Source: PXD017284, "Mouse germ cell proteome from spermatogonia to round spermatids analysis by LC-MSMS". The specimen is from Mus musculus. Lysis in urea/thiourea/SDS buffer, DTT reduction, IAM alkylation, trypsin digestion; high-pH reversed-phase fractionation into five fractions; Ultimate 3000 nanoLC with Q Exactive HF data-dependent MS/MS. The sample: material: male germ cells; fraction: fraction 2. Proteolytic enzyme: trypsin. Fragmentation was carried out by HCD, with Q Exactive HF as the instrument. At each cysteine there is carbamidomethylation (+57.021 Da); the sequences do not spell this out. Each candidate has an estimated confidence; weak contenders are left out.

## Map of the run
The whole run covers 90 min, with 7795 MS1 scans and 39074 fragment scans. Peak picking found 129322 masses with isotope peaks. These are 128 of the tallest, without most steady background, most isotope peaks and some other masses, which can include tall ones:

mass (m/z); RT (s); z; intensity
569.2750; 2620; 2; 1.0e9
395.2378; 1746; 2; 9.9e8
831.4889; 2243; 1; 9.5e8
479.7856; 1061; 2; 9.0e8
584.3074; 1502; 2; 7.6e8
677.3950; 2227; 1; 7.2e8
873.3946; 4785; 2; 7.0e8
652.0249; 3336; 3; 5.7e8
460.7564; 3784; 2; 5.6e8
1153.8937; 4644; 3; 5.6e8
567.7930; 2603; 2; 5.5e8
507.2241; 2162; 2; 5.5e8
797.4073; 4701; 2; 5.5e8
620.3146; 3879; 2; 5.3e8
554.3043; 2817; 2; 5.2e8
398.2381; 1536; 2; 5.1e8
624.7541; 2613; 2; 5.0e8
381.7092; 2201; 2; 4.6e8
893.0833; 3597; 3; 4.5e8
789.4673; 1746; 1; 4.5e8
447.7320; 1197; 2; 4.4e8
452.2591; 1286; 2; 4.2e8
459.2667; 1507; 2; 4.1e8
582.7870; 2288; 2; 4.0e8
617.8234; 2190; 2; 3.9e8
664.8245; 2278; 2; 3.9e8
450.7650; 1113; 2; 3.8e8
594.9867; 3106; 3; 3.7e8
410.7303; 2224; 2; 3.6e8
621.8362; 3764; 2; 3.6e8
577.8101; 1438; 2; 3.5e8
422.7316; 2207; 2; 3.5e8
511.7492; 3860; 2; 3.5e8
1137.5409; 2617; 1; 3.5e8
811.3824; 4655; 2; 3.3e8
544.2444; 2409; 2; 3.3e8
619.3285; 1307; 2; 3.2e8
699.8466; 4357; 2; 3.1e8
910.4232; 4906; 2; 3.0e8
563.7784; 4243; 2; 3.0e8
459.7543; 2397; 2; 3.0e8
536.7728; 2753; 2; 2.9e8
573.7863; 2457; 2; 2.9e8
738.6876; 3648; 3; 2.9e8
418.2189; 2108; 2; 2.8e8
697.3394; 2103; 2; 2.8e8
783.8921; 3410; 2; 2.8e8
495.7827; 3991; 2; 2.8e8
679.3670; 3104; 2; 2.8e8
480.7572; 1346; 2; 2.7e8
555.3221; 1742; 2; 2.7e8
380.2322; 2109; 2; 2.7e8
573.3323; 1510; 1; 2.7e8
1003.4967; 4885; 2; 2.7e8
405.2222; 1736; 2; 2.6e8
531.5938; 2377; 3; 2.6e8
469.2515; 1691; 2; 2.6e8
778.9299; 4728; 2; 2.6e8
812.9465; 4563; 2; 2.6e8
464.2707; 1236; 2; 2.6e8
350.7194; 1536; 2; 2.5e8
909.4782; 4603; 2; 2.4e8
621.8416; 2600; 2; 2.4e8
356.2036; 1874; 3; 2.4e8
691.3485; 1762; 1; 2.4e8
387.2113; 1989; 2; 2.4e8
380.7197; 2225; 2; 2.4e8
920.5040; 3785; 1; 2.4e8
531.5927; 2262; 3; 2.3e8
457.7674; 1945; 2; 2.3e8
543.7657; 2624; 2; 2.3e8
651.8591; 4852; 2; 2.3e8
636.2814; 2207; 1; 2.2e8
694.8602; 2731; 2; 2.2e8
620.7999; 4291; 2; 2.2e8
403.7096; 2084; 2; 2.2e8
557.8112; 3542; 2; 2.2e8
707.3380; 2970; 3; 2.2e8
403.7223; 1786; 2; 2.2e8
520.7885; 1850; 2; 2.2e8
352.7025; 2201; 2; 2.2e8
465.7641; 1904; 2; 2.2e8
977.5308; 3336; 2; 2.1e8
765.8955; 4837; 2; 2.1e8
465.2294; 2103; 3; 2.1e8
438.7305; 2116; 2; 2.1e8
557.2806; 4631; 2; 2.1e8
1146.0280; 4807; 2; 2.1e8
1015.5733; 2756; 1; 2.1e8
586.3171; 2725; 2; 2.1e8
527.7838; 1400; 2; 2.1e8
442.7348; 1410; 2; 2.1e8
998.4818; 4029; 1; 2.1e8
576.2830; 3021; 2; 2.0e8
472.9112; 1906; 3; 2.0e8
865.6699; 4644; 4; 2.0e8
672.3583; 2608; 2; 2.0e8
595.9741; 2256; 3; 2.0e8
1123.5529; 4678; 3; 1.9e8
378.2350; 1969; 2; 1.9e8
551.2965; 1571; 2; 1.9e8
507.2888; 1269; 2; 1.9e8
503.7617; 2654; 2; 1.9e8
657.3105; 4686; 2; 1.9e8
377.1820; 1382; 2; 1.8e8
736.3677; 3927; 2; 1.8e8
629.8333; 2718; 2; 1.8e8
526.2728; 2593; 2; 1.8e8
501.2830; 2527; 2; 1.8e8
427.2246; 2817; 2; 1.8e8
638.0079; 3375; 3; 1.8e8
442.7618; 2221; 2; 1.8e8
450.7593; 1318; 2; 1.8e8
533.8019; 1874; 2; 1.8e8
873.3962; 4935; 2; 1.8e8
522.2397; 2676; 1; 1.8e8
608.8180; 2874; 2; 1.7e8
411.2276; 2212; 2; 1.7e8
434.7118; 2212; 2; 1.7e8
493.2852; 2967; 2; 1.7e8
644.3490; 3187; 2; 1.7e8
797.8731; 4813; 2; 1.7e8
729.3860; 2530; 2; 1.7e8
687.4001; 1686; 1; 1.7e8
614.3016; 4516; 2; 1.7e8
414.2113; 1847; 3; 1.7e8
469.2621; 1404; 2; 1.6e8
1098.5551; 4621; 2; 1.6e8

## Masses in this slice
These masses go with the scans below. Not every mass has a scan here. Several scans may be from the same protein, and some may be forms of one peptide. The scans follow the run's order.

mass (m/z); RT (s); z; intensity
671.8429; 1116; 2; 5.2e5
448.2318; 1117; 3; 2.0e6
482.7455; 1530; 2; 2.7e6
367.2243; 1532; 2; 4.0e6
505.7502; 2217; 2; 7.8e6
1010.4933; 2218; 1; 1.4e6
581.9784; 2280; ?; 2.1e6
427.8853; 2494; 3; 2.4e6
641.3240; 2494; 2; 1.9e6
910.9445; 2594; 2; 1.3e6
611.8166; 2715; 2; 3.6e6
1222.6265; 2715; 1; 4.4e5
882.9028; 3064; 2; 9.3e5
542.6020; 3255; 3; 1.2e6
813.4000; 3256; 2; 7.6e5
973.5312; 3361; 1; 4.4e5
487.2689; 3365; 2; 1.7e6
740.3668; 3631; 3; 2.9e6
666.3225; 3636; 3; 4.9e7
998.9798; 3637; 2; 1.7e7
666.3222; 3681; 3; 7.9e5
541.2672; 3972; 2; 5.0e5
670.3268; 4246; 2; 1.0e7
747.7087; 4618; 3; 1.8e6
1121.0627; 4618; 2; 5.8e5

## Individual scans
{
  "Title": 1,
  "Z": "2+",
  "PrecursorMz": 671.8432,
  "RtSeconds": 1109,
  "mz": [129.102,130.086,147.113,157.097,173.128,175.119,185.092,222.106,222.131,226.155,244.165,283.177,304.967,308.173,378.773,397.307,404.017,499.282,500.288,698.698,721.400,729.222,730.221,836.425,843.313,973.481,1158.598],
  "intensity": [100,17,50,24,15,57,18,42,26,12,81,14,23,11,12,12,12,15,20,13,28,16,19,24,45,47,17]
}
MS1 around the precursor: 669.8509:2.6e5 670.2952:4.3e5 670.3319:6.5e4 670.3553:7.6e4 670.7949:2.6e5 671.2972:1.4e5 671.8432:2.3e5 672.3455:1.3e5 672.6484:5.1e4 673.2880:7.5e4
Leading candidate: SPGKHDGVNYIR - 0.90
From: Junctional adhesion molecule C (Jam3, Q9D8B7)
Annotation: 157.10: a2; 175.12: y1; 185.09: b2; 283.18: internal PGK; 721.40: y6; 836.43: y7; 973.48: y8; 1158.60: y10

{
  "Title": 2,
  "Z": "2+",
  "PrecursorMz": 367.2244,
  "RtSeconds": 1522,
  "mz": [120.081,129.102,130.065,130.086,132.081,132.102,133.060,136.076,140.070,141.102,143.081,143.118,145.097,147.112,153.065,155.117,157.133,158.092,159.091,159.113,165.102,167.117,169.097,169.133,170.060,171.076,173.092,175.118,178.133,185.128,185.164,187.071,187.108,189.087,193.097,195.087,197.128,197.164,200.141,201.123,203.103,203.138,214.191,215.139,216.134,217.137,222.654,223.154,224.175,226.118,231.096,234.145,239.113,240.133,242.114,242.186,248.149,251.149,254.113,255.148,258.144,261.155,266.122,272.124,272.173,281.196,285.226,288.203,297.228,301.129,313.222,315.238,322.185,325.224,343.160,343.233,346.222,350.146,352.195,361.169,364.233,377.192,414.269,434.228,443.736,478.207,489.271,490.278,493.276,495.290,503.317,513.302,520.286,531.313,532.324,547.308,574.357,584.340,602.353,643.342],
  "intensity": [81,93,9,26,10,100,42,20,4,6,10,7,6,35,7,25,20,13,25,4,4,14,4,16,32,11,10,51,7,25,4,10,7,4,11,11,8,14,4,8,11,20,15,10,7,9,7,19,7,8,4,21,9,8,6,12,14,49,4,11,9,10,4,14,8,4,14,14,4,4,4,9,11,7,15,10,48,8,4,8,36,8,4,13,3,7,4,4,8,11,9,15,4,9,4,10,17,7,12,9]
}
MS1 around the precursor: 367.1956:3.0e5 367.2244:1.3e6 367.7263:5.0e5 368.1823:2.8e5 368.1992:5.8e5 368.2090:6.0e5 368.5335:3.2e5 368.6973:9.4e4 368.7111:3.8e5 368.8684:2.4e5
Leading candidate: KITSTAL - 0.25
From: Ribosomal protein S6 kinase alpha-3 (Rps6ka3, P18654), if the peptide is right
Annotation: 132.10: y1; 185.13: y2-H2O; 203.14: y2; 214.19: a2; 224.18: b2-H2O; 242.19: b2; 315.24: a3; 325.22: b3-H2O; 343.23: b3; 503.32: a5; 513.30: b5-H2O; 531.31: b5; 574.36: a6; 584.34: b6-H2O; 602.35: b6

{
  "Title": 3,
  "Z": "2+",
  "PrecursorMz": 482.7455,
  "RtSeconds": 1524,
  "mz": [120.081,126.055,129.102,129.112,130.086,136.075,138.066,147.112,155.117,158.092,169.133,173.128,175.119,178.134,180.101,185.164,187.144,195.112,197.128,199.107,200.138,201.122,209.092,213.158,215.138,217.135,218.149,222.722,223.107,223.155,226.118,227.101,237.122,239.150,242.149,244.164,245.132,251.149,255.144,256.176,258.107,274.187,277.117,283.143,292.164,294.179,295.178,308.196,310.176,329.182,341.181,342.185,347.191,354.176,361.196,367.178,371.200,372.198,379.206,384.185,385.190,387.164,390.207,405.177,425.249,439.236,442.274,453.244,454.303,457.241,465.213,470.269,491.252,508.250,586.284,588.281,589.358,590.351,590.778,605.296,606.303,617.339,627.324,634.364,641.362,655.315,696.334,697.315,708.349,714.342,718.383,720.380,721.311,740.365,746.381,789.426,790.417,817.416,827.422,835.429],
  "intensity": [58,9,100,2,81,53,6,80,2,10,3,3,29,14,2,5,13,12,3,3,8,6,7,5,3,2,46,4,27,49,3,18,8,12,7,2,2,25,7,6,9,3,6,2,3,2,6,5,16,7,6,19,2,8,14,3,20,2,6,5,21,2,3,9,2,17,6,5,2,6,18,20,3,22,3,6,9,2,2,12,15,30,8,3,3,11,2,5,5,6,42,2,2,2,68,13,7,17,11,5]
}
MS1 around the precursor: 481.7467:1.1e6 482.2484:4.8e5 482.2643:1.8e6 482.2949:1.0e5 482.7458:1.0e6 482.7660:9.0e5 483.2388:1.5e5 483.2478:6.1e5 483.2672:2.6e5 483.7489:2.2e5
Leading candidate: HIQEFYK - 0.99
From: Zinc finger, MYM domain containing 1 (Zmym1, Q3TJB1)
Annotation: 120.08: imm F; 129.10: y1-H2O; 130.09: y1-NH3; 136.08: imm Y; 147.11: y1; 223.16: a2; 251.15: b2; 292.16: y2-H2O; 310.18: y2; 361.20: b3-H2O; 379.21: b3; 387.16: internal QEF-H2O; 405.18: internal QEF; 457.24: y3; 508.25: b4; 586.28: y4; 627.32: a5; 655.32: b5; 696.33: y5-H2O; 697.32: y5-NH3; 714.34: y5; 827.42: y6
Looks chimeric with: VRDVFEAK, charge 2, m/z 482.26; its peaks: 218.15: y2; 256.18: b2; 347.19: y3; 371.20: b3; 470.27: b4; 617.34: b5; 708.35: y6; 746.38: b6; 817.42: b7

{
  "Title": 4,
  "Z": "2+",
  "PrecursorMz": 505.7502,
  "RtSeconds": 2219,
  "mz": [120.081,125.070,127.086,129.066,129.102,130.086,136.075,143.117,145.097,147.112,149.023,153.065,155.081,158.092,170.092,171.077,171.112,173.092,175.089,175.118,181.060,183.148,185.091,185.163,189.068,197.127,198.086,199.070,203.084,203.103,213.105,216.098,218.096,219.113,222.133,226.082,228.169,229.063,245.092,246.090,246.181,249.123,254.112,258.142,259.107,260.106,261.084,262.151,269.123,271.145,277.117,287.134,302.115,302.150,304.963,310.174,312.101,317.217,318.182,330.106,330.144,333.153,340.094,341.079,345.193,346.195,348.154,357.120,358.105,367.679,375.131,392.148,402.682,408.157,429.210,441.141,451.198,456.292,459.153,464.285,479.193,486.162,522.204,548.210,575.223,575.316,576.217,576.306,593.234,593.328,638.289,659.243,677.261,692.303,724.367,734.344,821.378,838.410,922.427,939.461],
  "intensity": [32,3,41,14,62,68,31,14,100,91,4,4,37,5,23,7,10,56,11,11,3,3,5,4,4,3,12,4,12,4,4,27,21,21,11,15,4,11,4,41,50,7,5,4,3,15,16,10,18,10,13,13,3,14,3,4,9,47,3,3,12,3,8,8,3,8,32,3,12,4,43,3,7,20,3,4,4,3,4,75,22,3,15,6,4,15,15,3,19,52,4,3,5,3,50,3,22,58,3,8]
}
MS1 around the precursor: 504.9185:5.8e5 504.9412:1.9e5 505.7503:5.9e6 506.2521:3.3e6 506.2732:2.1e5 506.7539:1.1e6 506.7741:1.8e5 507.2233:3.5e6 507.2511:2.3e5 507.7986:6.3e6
Leading candidate: ATNMEFAVK - 0.99
From: Ribosomal protein S6 kinase alpha-3 (Rps6ka3, P18654)
Annotation: 120.08: imm F; 129.10: y1-H2O; 130.09: y1-NH3; 143.12: internal AV-CO; 145.10: a2; 147.11: y1; 155.08: b2-H2O; 171.11: internal AV; 173.09: b2; 198.09: internal TN-H2O; 216.10: internal TN; 218.10: internal NM-CO; 219.11: internal FA; 228.17: y2-H2O; 246.09: internal NM; 246.18: y2; 249.12: internal EF-CO; 259.11: internal EF-H2O; 269.12: b3-H2O; 277.12: internal EF; 287.13: b3; 317.22: y3; 318.18: internal FAV; 330.14: internal EFA-H2O; 348.15: internal EFA; 357.12: internal NME-H2O; 375.13: internal NME; 408.16: internal MEF; 464.29: y4; 479.19: internal MEFA; 522.20: internal NMEF; 575.32: y5-H2O; 576.31: y5-NH3; 593.33: y5; 677.26: b6-NH3; 724.37: y6; 821.38: y7-NH3; 838.41: y7; 922.43: y8-NH3; 939.46: y8

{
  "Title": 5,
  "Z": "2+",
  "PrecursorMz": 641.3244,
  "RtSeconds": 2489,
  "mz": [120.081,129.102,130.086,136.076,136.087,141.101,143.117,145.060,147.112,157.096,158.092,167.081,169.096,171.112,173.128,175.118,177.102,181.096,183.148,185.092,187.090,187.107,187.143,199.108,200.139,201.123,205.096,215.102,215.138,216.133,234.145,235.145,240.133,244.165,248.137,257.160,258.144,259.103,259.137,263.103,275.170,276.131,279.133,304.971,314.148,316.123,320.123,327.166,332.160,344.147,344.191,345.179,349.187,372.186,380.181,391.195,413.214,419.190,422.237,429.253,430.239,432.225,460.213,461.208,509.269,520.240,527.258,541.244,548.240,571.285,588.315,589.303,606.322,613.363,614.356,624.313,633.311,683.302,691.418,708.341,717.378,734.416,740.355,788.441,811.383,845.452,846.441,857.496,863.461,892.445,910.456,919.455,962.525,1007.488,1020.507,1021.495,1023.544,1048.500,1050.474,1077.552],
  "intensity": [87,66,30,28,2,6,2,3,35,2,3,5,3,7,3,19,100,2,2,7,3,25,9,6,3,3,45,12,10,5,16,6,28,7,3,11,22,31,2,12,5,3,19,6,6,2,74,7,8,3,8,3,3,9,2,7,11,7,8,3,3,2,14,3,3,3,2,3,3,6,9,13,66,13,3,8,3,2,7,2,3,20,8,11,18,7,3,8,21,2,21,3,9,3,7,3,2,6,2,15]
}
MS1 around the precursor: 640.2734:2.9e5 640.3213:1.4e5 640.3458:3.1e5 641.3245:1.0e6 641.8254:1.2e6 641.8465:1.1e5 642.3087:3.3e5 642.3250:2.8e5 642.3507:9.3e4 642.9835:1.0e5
Leading candidate: GFDVEKPSFQK - 0.99
From: Zinc finger, MYM domain containing 1 (Zmym1, Q3TJB1)
Annotation: 120.08: imm F; 129.10: y1-H2O; 130.09: y1-NH3; 147.11: y1; 157.10: internal PS-CO; 167.08: internal PS-H2O; 177.10: a2; 185.09: internal PS; 187.11: internal DV-CO; 205.10: b2; 215.10: internal DV; 248.14: internal FQ-CO; 257.16: y2-H2O; 258.14: y2-NH3; 263.10: internal FD; 275.17: y2; 276.13: internal FQ; 314.15: internal PSF-H2O; 320.12: b3; 332.16: internal PSF; 391.20: a4; 419.19: b4; 422.24: y3; 509.27: y4; 588.32: y5-H2O; 606.32: y5; 734.42: y6; 845.45: y7-H2O; 863.46: y7; 962.53: y8; 1007.49: b9; 1077.55: y9

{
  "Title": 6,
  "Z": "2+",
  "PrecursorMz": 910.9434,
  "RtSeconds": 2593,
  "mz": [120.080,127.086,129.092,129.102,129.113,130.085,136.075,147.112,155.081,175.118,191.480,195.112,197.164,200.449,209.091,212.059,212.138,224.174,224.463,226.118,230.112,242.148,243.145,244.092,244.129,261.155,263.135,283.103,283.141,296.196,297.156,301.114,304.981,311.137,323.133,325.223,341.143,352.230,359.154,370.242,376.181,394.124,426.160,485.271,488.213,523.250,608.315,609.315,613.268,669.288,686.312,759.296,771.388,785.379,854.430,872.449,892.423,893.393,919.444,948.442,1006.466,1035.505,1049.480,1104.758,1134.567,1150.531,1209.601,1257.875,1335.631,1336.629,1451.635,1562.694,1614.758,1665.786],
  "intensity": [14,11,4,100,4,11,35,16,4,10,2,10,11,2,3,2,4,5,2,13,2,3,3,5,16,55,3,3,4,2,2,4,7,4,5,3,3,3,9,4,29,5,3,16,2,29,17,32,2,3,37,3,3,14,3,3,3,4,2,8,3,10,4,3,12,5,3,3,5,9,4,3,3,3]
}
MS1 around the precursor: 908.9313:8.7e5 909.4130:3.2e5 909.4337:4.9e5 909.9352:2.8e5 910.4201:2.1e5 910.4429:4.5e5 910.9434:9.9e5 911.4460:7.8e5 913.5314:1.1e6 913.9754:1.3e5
Leading candidate: KIQDGQTTYVYFDNK with an M+1 precursor - 0.99
From: Junctional adhesion molecule C (Jam3, Q9D8B7)
Annotation: 120.08: imm F; 129.10: y1-H2O; 130.09: y1-NH3; 136.08: imm Y; 147.11: y1; 224.17: b2-H2O; 230.11: internal QT; 242.15: internal IQ; 243.15: y2-H2O; 244.09: internal QD; 244.13: y2-NH3; 261.16: y2; 283.14: internal YF-CO; 301.11: internal QDG; 311.14: internal YF; 352.23: b3-H2O; 359.15: y3-NH3; 370.24: b3; 376.18: y3; 485.27: b4; 523.25: y4; 669.29: y5-NH3; 686.31: y5; 771.39: b7; 785.38: y6; 854.43: b8-H2O; 872.45: b8; 948.44: y7; 1035.51: b9; 1049.48: y8; 1134.57: b10; 1150.53: y9; 1335.63: y11; 1336.63: y11+i

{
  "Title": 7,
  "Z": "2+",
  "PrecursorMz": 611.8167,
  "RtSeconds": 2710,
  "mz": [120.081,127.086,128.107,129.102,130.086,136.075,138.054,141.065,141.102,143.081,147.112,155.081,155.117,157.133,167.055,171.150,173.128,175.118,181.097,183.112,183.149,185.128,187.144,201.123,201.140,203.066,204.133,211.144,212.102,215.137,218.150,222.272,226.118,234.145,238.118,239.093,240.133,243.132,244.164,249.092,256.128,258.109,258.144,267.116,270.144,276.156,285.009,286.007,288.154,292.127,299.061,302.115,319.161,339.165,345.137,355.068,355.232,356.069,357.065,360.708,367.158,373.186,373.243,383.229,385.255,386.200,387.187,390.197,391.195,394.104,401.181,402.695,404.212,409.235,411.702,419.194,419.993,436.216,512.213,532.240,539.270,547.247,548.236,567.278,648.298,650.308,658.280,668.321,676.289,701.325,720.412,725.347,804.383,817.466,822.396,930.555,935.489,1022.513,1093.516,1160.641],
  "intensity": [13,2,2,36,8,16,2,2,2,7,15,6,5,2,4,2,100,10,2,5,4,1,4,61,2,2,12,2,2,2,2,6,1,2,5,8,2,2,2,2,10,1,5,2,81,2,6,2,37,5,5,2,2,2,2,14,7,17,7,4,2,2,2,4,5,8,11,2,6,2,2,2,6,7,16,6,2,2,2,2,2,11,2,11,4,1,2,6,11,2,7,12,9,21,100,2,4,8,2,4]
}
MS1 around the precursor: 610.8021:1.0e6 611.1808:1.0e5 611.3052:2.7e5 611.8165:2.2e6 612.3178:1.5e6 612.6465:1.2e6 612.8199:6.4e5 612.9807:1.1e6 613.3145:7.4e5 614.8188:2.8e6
Leading candidate: SLSIPGTYQEK - 0.99
From: Centrosomal protein of 72 kDa (Cep72, Q9D3R3)
Annotation: 127.09: internal PG-CO; 129.10: y1-H2O; 130.09: y1-NH3; 136.08: imm Y; 147.11: y1; 155.08: internal PG; 173.13: a2; 183.11: b2-H2O; 183.15: internal IP-CO; 201.12: b2; 211.14: internal IP; 238.12: internal PGT-H2O; 256.13: internal PGT; 258.11: internal QE; 258.14: y2-H2O; 270.14: b3-H2O; 276.16: y2; 288.15: b3; 292.13: internal YQ; 383.23: b4-H2O; 386.20: y3-H2O; 387.19: y3-NH3; 402.70: y7-H2O(2+); 404.21: y3; 411.70: y7(2+); 419.19: internal PGTY; 547.25: internal PGTYQ; 567.28: y4; 650.31: y5-H2O; 668.32: y5; 676.29: internal PGTYQE; 725.35: y6; 804.38: y7-H2O; 822.40: y7; 935.49: y8; 1022.51: y9

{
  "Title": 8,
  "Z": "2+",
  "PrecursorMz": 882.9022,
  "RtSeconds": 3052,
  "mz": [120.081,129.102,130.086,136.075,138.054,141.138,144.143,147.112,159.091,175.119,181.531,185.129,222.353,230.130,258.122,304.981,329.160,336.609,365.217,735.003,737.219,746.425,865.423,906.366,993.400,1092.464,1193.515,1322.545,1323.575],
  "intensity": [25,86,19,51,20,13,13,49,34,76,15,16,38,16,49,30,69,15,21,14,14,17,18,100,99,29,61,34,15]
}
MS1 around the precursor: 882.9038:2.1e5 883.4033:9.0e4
Leading candidate: WAALETVSPGSGCSGER with an M+1 precursor - 0.99
From: Integrator complex assembly factor WDR73 (Wdr73, Q9CWR1)
Annotation: 159.09: imm W; 175.12: y1; 185.13: internal AL; 230.13: a2; 258.12: b2; 329.16: b3; 906.37: y9; 993.40: y10; 1092.46: y11; 1193.52: y12; 1322.55: y13

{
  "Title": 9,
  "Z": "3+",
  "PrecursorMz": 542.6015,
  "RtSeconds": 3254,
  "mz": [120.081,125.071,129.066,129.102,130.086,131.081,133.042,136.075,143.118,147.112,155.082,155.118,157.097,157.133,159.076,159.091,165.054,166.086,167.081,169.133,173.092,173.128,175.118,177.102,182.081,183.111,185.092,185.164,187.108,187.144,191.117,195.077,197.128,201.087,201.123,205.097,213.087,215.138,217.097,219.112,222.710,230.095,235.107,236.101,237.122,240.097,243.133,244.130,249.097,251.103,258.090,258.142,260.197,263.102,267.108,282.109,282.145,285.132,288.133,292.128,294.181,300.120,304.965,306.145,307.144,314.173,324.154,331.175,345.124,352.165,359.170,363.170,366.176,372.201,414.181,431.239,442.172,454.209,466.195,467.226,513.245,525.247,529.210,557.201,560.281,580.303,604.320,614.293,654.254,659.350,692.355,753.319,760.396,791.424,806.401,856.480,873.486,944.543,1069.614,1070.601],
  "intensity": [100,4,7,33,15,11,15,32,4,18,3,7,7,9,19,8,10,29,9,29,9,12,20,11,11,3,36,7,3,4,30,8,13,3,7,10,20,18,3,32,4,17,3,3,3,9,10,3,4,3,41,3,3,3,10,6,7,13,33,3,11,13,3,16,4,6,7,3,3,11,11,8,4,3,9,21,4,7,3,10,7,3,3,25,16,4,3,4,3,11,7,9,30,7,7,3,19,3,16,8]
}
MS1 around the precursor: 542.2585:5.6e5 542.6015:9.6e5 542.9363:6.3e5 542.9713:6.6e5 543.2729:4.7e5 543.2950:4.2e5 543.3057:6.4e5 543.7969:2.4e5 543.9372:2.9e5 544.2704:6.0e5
Leading candidate: DPSPCPVITVEHFK - 0.99
From: AP2 associated kinase 1 (Aak1, A0A571BEI2)
Annotation: 120.08: imm F; 129.10: y1-H2O; 130.09: y1-NH3; 133.04: imm C(cam); 147.11: y1; 185.09: a2; 195.08: b2-H2O; 213.09: b2; 282.11: b3-H2O; 282.15: internal PSP; 294.18: y2; 300.12: b3; 345.12: internal SPC; 366.18: internal VEH; 431.24: y3; 442.17: internal PSPC; 454.21: internal PCPV; 467.23: internal TVEH; 513.25: internal VEHF; 529.21: a5; 557.20: b5; 560.28: y4; 654.25: b6; 659.35: y5; 753.32: b7; 760.40: y6; 873.49: y7; 1069.61: y9

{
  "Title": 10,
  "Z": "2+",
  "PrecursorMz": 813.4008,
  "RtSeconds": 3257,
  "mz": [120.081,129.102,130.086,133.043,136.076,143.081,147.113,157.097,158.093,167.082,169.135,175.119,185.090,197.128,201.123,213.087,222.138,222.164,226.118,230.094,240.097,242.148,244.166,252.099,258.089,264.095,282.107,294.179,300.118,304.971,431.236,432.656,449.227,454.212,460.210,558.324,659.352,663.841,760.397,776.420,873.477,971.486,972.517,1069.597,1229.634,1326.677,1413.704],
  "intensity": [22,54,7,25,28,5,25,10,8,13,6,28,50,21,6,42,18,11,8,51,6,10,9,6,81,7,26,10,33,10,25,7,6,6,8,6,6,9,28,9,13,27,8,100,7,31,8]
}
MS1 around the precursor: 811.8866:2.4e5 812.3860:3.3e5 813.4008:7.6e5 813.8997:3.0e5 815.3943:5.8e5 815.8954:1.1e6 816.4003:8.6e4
The same neutral mass as scan 9, at another charge and at about the same time. Recurring here: that scan's b3, y1, y2, y3, y5, y6, y7 and y9.
Leading candidate: DPSPCPVITVEHFK - 0.99
From: AP2 associated kinase 1 (Aak1, A0A571BEI2)
Annotation: 120.08: imm F; 129.10: y1-H2O; 130.09: y1-NH3; 133.04: imm C(cam); 147.11: y1; 185.09: a2; 197.13: internal PV; 201.12: internal TV; 213.09: b2; 230.09: internal PC-CO; 258.09: internal PC; 282.11: b3-H2O; 294.18: y2; 300.12: b3; 431.24: y3; 454.21: internal PCPV; 659.35: y5; 663.84: y11(2+); 760.40: y6; 873.48: y7; 1069.60: y9; 1229.63: y10; 1326.68: y11; 1413.70: y12

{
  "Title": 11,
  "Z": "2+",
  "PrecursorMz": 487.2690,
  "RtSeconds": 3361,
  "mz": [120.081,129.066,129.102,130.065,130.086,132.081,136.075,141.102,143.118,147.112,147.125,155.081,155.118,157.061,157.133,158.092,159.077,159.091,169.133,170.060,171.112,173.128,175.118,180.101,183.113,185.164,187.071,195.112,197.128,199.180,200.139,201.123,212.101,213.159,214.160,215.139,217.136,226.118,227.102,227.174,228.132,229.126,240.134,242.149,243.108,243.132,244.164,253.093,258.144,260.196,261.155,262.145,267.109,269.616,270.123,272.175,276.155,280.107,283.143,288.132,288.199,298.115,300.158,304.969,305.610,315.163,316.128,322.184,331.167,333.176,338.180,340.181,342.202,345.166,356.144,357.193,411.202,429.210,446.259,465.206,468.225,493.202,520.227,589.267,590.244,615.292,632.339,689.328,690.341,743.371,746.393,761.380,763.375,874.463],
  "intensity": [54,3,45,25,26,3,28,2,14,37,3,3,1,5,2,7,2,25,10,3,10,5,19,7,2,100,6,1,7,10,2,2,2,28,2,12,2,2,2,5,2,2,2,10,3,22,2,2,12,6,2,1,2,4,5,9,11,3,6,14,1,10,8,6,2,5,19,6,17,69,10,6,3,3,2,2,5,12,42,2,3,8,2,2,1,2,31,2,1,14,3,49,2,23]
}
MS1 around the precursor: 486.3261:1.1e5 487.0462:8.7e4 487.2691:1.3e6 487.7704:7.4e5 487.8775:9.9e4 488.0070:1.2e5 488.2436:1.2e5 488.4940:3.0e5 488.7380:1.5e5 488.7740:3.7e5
Leading candidate: VLEWIGEK - 0.99
From: Integrator complex assembly factor WDR73 (Wdr73, Q9CWR1)
Annotation: 129.10: y1-H2O; 130.09: y1-NH3; 143.12: internal IG-CO; 147.11: y1; 159.08: internal GE-CO; 159.09: imm W; 171.11: internal IG; 185.16: a2; 187.07: internal GE; 213.16: b2; 215.14: internal LE-CO; 243.13: internal LE; 258.14: y2-H2O; 276.16: y2; 288.13: internal EW-CO; 315.16: y3-H2O; 316.13: internal EW; 333.18: y3; 342.20: b3; 357.19: internal WIG; 411.20: internal LEW-H2O; 429.21: internal LEW; 446.26: y4; 632.34: y5; 743.37: y6-H2O; 761.38: y6; 874.46: y7

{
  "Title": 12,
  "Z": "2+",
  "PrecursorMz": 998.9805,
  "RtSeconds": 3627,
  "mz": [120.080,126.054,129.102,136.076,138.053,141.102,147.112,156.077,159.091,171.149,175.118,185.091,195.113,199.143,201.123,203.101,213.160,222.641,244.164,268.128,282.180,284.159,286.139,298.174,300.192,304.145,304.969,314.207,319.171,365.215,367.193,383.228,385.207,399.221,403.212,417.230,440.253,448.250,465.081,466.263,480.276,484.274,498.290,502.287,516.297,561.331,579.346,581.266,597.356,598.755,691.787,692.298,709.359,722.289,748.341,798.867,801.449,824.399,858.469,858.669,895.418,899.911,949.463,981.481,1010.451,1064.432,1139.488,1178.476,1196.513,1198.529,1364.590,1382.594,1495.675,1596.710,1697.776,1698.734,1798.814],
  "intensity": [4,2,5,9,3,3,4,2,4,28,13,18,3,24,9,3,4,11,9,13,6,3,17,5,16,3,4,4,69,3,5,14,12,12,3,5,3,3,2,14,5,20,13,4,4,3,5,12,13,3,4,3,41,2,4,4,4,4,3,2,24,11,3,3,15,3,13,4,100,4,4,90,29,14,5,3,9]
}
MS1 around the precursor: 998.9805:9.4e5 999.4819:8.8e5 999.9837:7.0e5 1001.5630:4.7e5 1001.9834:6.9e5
Leading candidate: VVTTTLWGEDADKFDGSR - 0.99
From: Replication protein A 70 kDa DNA-binding subunit (Rpa1, Q8VEE4)
Annotation: 120.08: imm F; 159.09: imm W; 171.15: a2; 175.12: y1; 185.09: internal TT-H2O; 199.14: b2; 201.12: internal VT; 203.10: internal TT; 282.18: b3-H2O; 300.19: b3; 319.17: y3; 383.23: b4-H2O; 417.23: internal TTTL; 484.27: b5-H2O; 502.29: b5; 581.27: y5; 597.36: b6-H2O; 598.76: y11(2+); 709.36: y6; 748.34: y13(2+); 798.87: y14(2+); 801.45: b7; 858.47: b8; 895.42: y8; 899.91: y16(2+); 1010.45: y9; 1139.49: y10; 1196.51: y11; 1364.59: y12-H2O; 1382.59: y12; 1495.68: y13; 1596.71: y14; 1697.78: y15; 1798.81: y16

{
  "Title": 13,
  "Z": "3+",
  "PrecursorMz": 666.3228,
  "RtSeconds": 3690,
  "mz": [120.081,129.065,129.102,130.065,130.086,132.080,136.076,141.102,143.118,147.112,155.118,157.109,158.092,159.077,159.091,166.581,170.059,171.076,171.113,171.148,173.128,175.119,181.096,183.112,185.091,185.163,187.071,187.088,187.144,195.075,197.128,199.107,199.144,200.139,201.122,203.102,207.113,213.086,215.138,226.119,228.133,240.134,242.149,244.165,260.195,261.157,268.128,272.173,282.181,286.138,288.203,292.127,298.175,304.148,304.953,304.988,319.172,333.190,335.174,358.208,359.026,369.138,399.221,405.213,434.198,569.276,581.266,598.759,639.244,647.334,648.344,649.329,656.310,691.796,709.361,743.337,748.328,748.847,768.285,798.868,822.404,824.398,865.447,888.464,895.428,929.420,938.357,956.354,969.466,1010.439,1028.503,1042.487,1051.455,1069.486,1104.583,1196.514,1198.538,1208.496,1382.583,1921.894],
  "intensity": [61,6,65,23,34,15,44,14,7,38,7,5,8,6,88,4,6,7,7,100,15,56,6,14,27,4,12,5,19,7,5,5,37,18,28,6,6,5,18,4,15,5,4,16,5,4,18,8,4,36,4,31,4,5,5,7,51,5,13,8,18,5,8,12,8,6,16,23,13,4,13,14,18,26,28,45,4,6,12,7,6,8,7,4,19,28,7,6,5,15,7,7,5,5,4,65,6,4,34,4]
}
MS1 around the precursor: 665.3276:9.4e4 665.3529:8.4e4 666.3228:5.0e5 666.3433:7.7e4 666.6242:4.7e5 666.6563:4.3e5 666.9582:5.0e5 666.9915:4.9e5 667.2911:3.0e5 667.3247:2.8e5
The same neutral mass as scan 12, at another charge. The peaks in common include scan 12's y5, y6, y8, y9, y11, y11(2+), y12 and y14(2+).
Leading candidate: VVTTTLWGEDADKFDGSR - 0.99
From: Replication protein A 70 kDa DNA-binding subunit (Rpa1, Q8VEE4)
Annotation: 120.08: imm F; 157.11: y1-H2O; 158.09: y1-NH3; 159.08: internal GE-CO; 159.09: imm W; 171.15: a2; 173.13: internal VT-CO; 175.12: y1; 183.11: internal VT-H2O; 185.09: internal TT-H2O; 187.07: internal GE; 187.14: internal TL-CO; 197.13: internal TL-H2O; 199.14: b2; 201.12: internal VT; 203.10: internal TT; 215.14: internal TL; 282.18: b3-H2O; 286.14: internal TTT-H2O; 304.15: internal TTT; 319.17: y3; 434.20: y4; 581.27: y5; 598.76: y11(2+); 691.80: y12(2+); 709.36: y6; 798.87: y14(2+); 824.40: y7; 895.43: y8; 1010.44: y9; 1196.51: y11; 1382.58: y12

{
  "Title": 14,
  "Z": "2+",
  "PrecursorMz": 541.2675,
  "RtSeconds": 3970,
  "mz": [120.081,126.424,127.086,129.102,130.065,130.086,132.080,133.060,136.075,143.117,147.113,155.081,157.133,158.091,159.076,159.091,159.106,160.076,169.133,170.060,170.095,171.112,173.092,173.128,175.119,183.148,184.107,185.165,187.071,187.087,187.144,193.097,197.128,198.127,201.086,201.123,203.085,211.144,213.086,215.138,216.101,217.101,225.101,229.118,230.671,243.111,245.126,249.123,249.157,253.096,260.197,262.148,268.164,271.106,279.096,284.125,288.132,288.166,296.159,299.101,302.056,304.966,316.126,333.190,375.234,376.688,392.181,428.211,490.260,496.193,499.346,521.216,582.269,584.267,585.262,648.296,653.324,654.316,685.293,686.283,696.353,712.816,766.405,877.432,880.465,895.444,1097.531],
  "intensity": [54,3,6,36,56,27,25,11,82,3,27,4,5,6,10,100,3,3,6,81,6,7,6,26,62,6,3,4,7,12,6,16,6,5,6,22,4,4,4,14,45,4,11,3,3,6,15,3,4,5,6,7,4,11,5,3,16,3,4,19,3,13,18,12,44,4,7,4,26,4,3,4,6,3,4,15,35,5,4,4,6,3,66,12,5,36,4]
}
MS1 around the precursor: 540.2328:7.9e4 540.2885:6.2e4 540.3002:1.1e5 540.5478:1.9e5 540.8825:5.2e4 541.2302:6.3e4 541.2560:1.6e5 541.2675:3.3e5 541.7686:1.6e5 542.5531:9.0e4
Leading candidate: WELYDISR - 0.99
From: N-sulfoglucosamine sulfohydrolase (Sgsh, Q9JHK6)
Annotation: 136.08: imm Y; 158.09: y1-NH3; 159.09: imm W; 173.13: internal IS-CO; 175.12: y1; 201.12: internal IS; 229.12: internal DI; 245.13: y2-NH3; 262.15: y2; 279.10: internal YD; 288.13: a2; 316.13: b2; 375.23: y3; 392.18: internal LYD; 490.26: y4; 653.32: y5; 766.41: y6; 877.43: y7-H2O; 895.44: y7

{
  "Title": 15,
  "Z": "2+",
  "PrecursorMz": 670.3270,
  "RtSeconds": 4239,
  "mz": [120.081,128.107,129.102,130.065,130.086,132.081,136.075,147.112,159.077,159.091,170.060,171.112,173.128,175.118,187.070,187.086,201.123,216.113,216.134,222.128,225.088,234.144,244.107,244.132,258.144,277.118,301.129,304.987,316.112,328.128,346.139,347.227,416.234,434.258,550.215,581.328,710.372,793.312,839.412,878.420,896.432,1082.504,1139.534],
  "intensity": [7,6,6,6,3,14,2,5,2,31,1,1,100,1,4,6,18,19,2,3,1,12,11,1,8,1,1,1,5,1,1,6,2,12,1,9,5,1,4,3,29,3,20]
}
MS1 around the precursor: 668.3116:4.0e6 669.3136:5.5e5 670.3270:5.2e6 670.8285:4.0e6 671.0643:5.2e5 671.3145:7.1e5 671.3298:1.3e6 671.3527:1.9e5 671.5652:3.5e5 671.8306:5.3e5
Leading candidate: SIGWGEEFSLSK - 0.99
From: Protein archease (Zbtb8os, Q505B7)
Annotation: 120.08: imm F; 129.10: y1-H2O; 130.09: y1-NH3; 147.11: y1; 159.08: internal GE-CO; 159.09: imm W; 171.11: internal IG; 173.13: a2; 187.07: internal GE; 201.12: b2; 216.11: internal GW-CO; 216.13: y2-H2O; 234.14: y2; 244.11: internal GW; 258.14: b3; 277.12: internal EF; 301.13: internal GWG; 316.11: internal GEE; 347.23: y3; 434.26: y4; 581.33: y5; 710.37: y6; 839.41: y7; 878.42: y8-H2O; 896.43: y8; 1082.50: y9; 1139.53: y10

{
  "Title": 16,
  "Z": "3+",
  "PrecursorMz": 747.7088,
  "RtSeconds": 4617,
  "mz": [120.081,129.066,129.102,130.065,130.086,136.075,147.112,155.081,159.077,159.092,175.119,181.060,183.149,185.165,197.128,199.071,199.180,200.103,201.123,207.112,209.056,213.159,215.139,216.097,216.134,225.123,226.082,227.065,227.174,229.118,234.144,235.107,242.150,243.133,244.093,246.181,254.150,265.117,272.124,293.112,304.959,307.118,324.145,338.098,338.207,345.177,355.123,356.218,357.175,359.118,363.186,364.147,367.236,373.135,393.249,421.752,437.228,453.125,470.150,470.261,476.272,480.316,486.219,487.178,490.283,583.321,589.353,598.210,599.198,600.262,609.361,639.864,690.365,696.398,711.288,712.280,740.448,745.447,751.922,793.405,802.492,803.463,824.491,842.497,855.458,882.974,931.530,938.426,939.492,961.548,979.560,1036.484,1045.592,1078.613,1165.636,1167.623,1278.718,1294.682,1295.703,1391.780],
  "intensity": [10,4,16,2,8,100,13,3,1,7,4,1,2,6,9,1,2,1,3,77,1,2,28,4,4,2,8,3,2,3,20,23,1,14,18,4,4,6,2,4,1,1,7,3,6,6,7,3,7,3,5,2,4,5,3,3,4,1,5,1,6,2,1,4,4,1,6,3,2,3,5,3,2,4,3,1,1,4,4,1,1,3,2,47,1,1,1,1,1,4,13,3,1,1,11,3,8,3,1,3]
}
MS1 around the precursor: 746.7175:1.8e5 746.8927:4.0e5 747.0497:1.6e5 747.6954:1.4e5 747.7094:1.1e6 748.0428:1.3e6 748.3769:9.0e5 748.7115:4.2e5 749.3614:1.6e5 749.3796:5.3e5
Leading candidate: AYENEDQLLWHPGVLLESK - 0.99
From: Mesoderm induction early response protein 3 (Mier3, Q3UHF3)
Annotation: 129.10: y1-H2O; 130.09: y1-NH3; 136.08: imm Y; 147.11: y1; 155.08: internal PG; 159.09: imm W; 185.17: internal VL-CO; 199.18: internal LL-CO; 207.11: a2; 213.16: internal VL; 215.14: internal LE-CO; 216.10: internal EN-CO; 216.13: y2-H2O; 225.12: internal LE-H2O; 226.08: internal EN-H2O; 227.17: internal LL; 234.14: y2; 235.11: b2; 242.15: internal QL; 243.13: internal LE; 244.09: internal EN; 254.15: internal PGV; 265.12: internal YE-CO; 293.11: internal YE; 324.15: internal WH; 338.21: internal LLE-H2O; 345.18: y3-H2O; 355.12: internal ENE-H2O; 356.22: internal LLE; 357.18: internal DQL; 359.12: internal NED; 363.19: y3; 364.15: b3; 367.24: internal PGVL; 373.14: internal ENE; 421.75: y8(2+); 437.23: internal LWH; 470.26: internal DQLL; 476.27: y4; 480.32: internal PGVLL; 486.22: internal EDQL; 487.18: internal NEDQ; 490.28: y9(2+); 583.32: y10(2+); 589.35: y5; 609.36: internal PGVLLE; 639.86: y11(2+); 696.40: y12(2+); 745.45: y7; 751.92: y13-NH3(2+); 824.49: y8-H2O; 842.50: y8; 939.49: y16(2+); 961.55: y9-H2O; 979.56: y9; 1165.64: y10; 1278.72: y11

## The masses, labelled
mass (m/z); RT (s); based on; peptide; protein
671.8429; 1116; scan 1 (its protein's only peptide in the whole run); SPGKHDGVNYIR; Jam3 (rests on one peptide)
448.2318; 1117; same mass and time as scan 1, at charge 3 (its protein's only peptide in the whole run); SPGKHDGVNYIR; Jam3 (rests on one peptide)
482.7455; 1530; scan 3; HIQEFYK; Zmym1
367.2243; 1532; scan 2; KITSTAL (only a guess); Rps6ka3, if the peptide is right
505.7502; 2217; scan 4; ATNMEFAVK; Rps6ka3
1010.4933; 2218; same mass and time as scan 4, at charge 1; ATNMEFAVK; Rps6ka3
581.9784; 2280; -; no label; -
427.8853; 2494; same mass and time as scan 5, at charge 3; GFDVEKPSFQK; Zmym1
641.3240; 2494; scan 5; GFDVEKPSFQK; Zmym1
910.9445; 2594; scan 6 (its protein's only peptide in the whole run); KIQDGQTTYVYFDNK with an M+1 precursor; Jam3 (rests on one peptide)
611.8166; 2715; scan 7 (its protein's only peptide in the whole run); SLSIPGTYQEK; Cep72 (rests on one peptide)
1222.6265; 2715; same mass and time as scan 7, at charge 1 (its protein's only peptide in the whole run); SLSIPGTYQEK; Cep72 (rests on one peptide)
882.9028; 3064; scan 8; WAALETVSPGSGCSGER with an M+1 precursor; Wdr73
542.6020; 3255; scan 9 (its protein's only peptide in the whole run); DPSPCPVITVEHFK; Aak1 (rests on one peptide)
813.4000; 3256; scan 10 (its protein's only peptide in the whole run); DPSPCPVITVEHFK; Aak1 (rests on one peptide)
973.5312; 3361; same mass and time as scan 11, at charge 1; VLEWIGEK; Wdr73
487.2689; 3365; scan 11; VLEWIGEK; Wdr73
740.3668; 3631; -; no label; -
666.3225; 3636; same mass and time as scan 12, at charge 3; VVTTTLWGEDADKFDGSR; Rpa1
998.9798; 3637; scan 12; VVTTTLWGEDADKFDGSR; Rpa1
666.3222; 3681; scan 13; VVTTTLWGEDADKFDGSR; Rpa1
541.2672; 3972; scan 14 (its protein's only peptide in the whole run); WELYDISR; Sgsh (rests on one peptide)
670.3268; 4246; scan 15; SIGWGEEFSLSK; Zbtb8os
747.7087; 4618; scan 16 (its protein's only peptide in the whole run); AYENEDQLLWHPGVLLESK; Mier3 (rests on one peptide)
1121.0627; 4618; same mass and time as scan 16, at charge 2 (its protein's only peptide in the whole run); AYENEDQLLWHPGVLLESK; Mier3 (rests on one peptide)

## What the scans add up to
- Scans 1 and 6: 2 peptides of Junctional adhesion molecule C (Jam3, Q9D8B7). These scans cover residues 69-83 and 284-295 of its 310 residues.
- Scans 3 and 5: 2 peptides of Zinc finger, MYM domain containing 1 (Zmym1, Q3TJB1). These scans cover residues 768-778 and 853-859 of its 983 residues.
- Scans 8 and 11: 2 peptides of Integrator complex assembly factor WDR73 (Wdr73, Q9CWR1). These scans cover residues 29-36 and 209-225 of its 371 residues.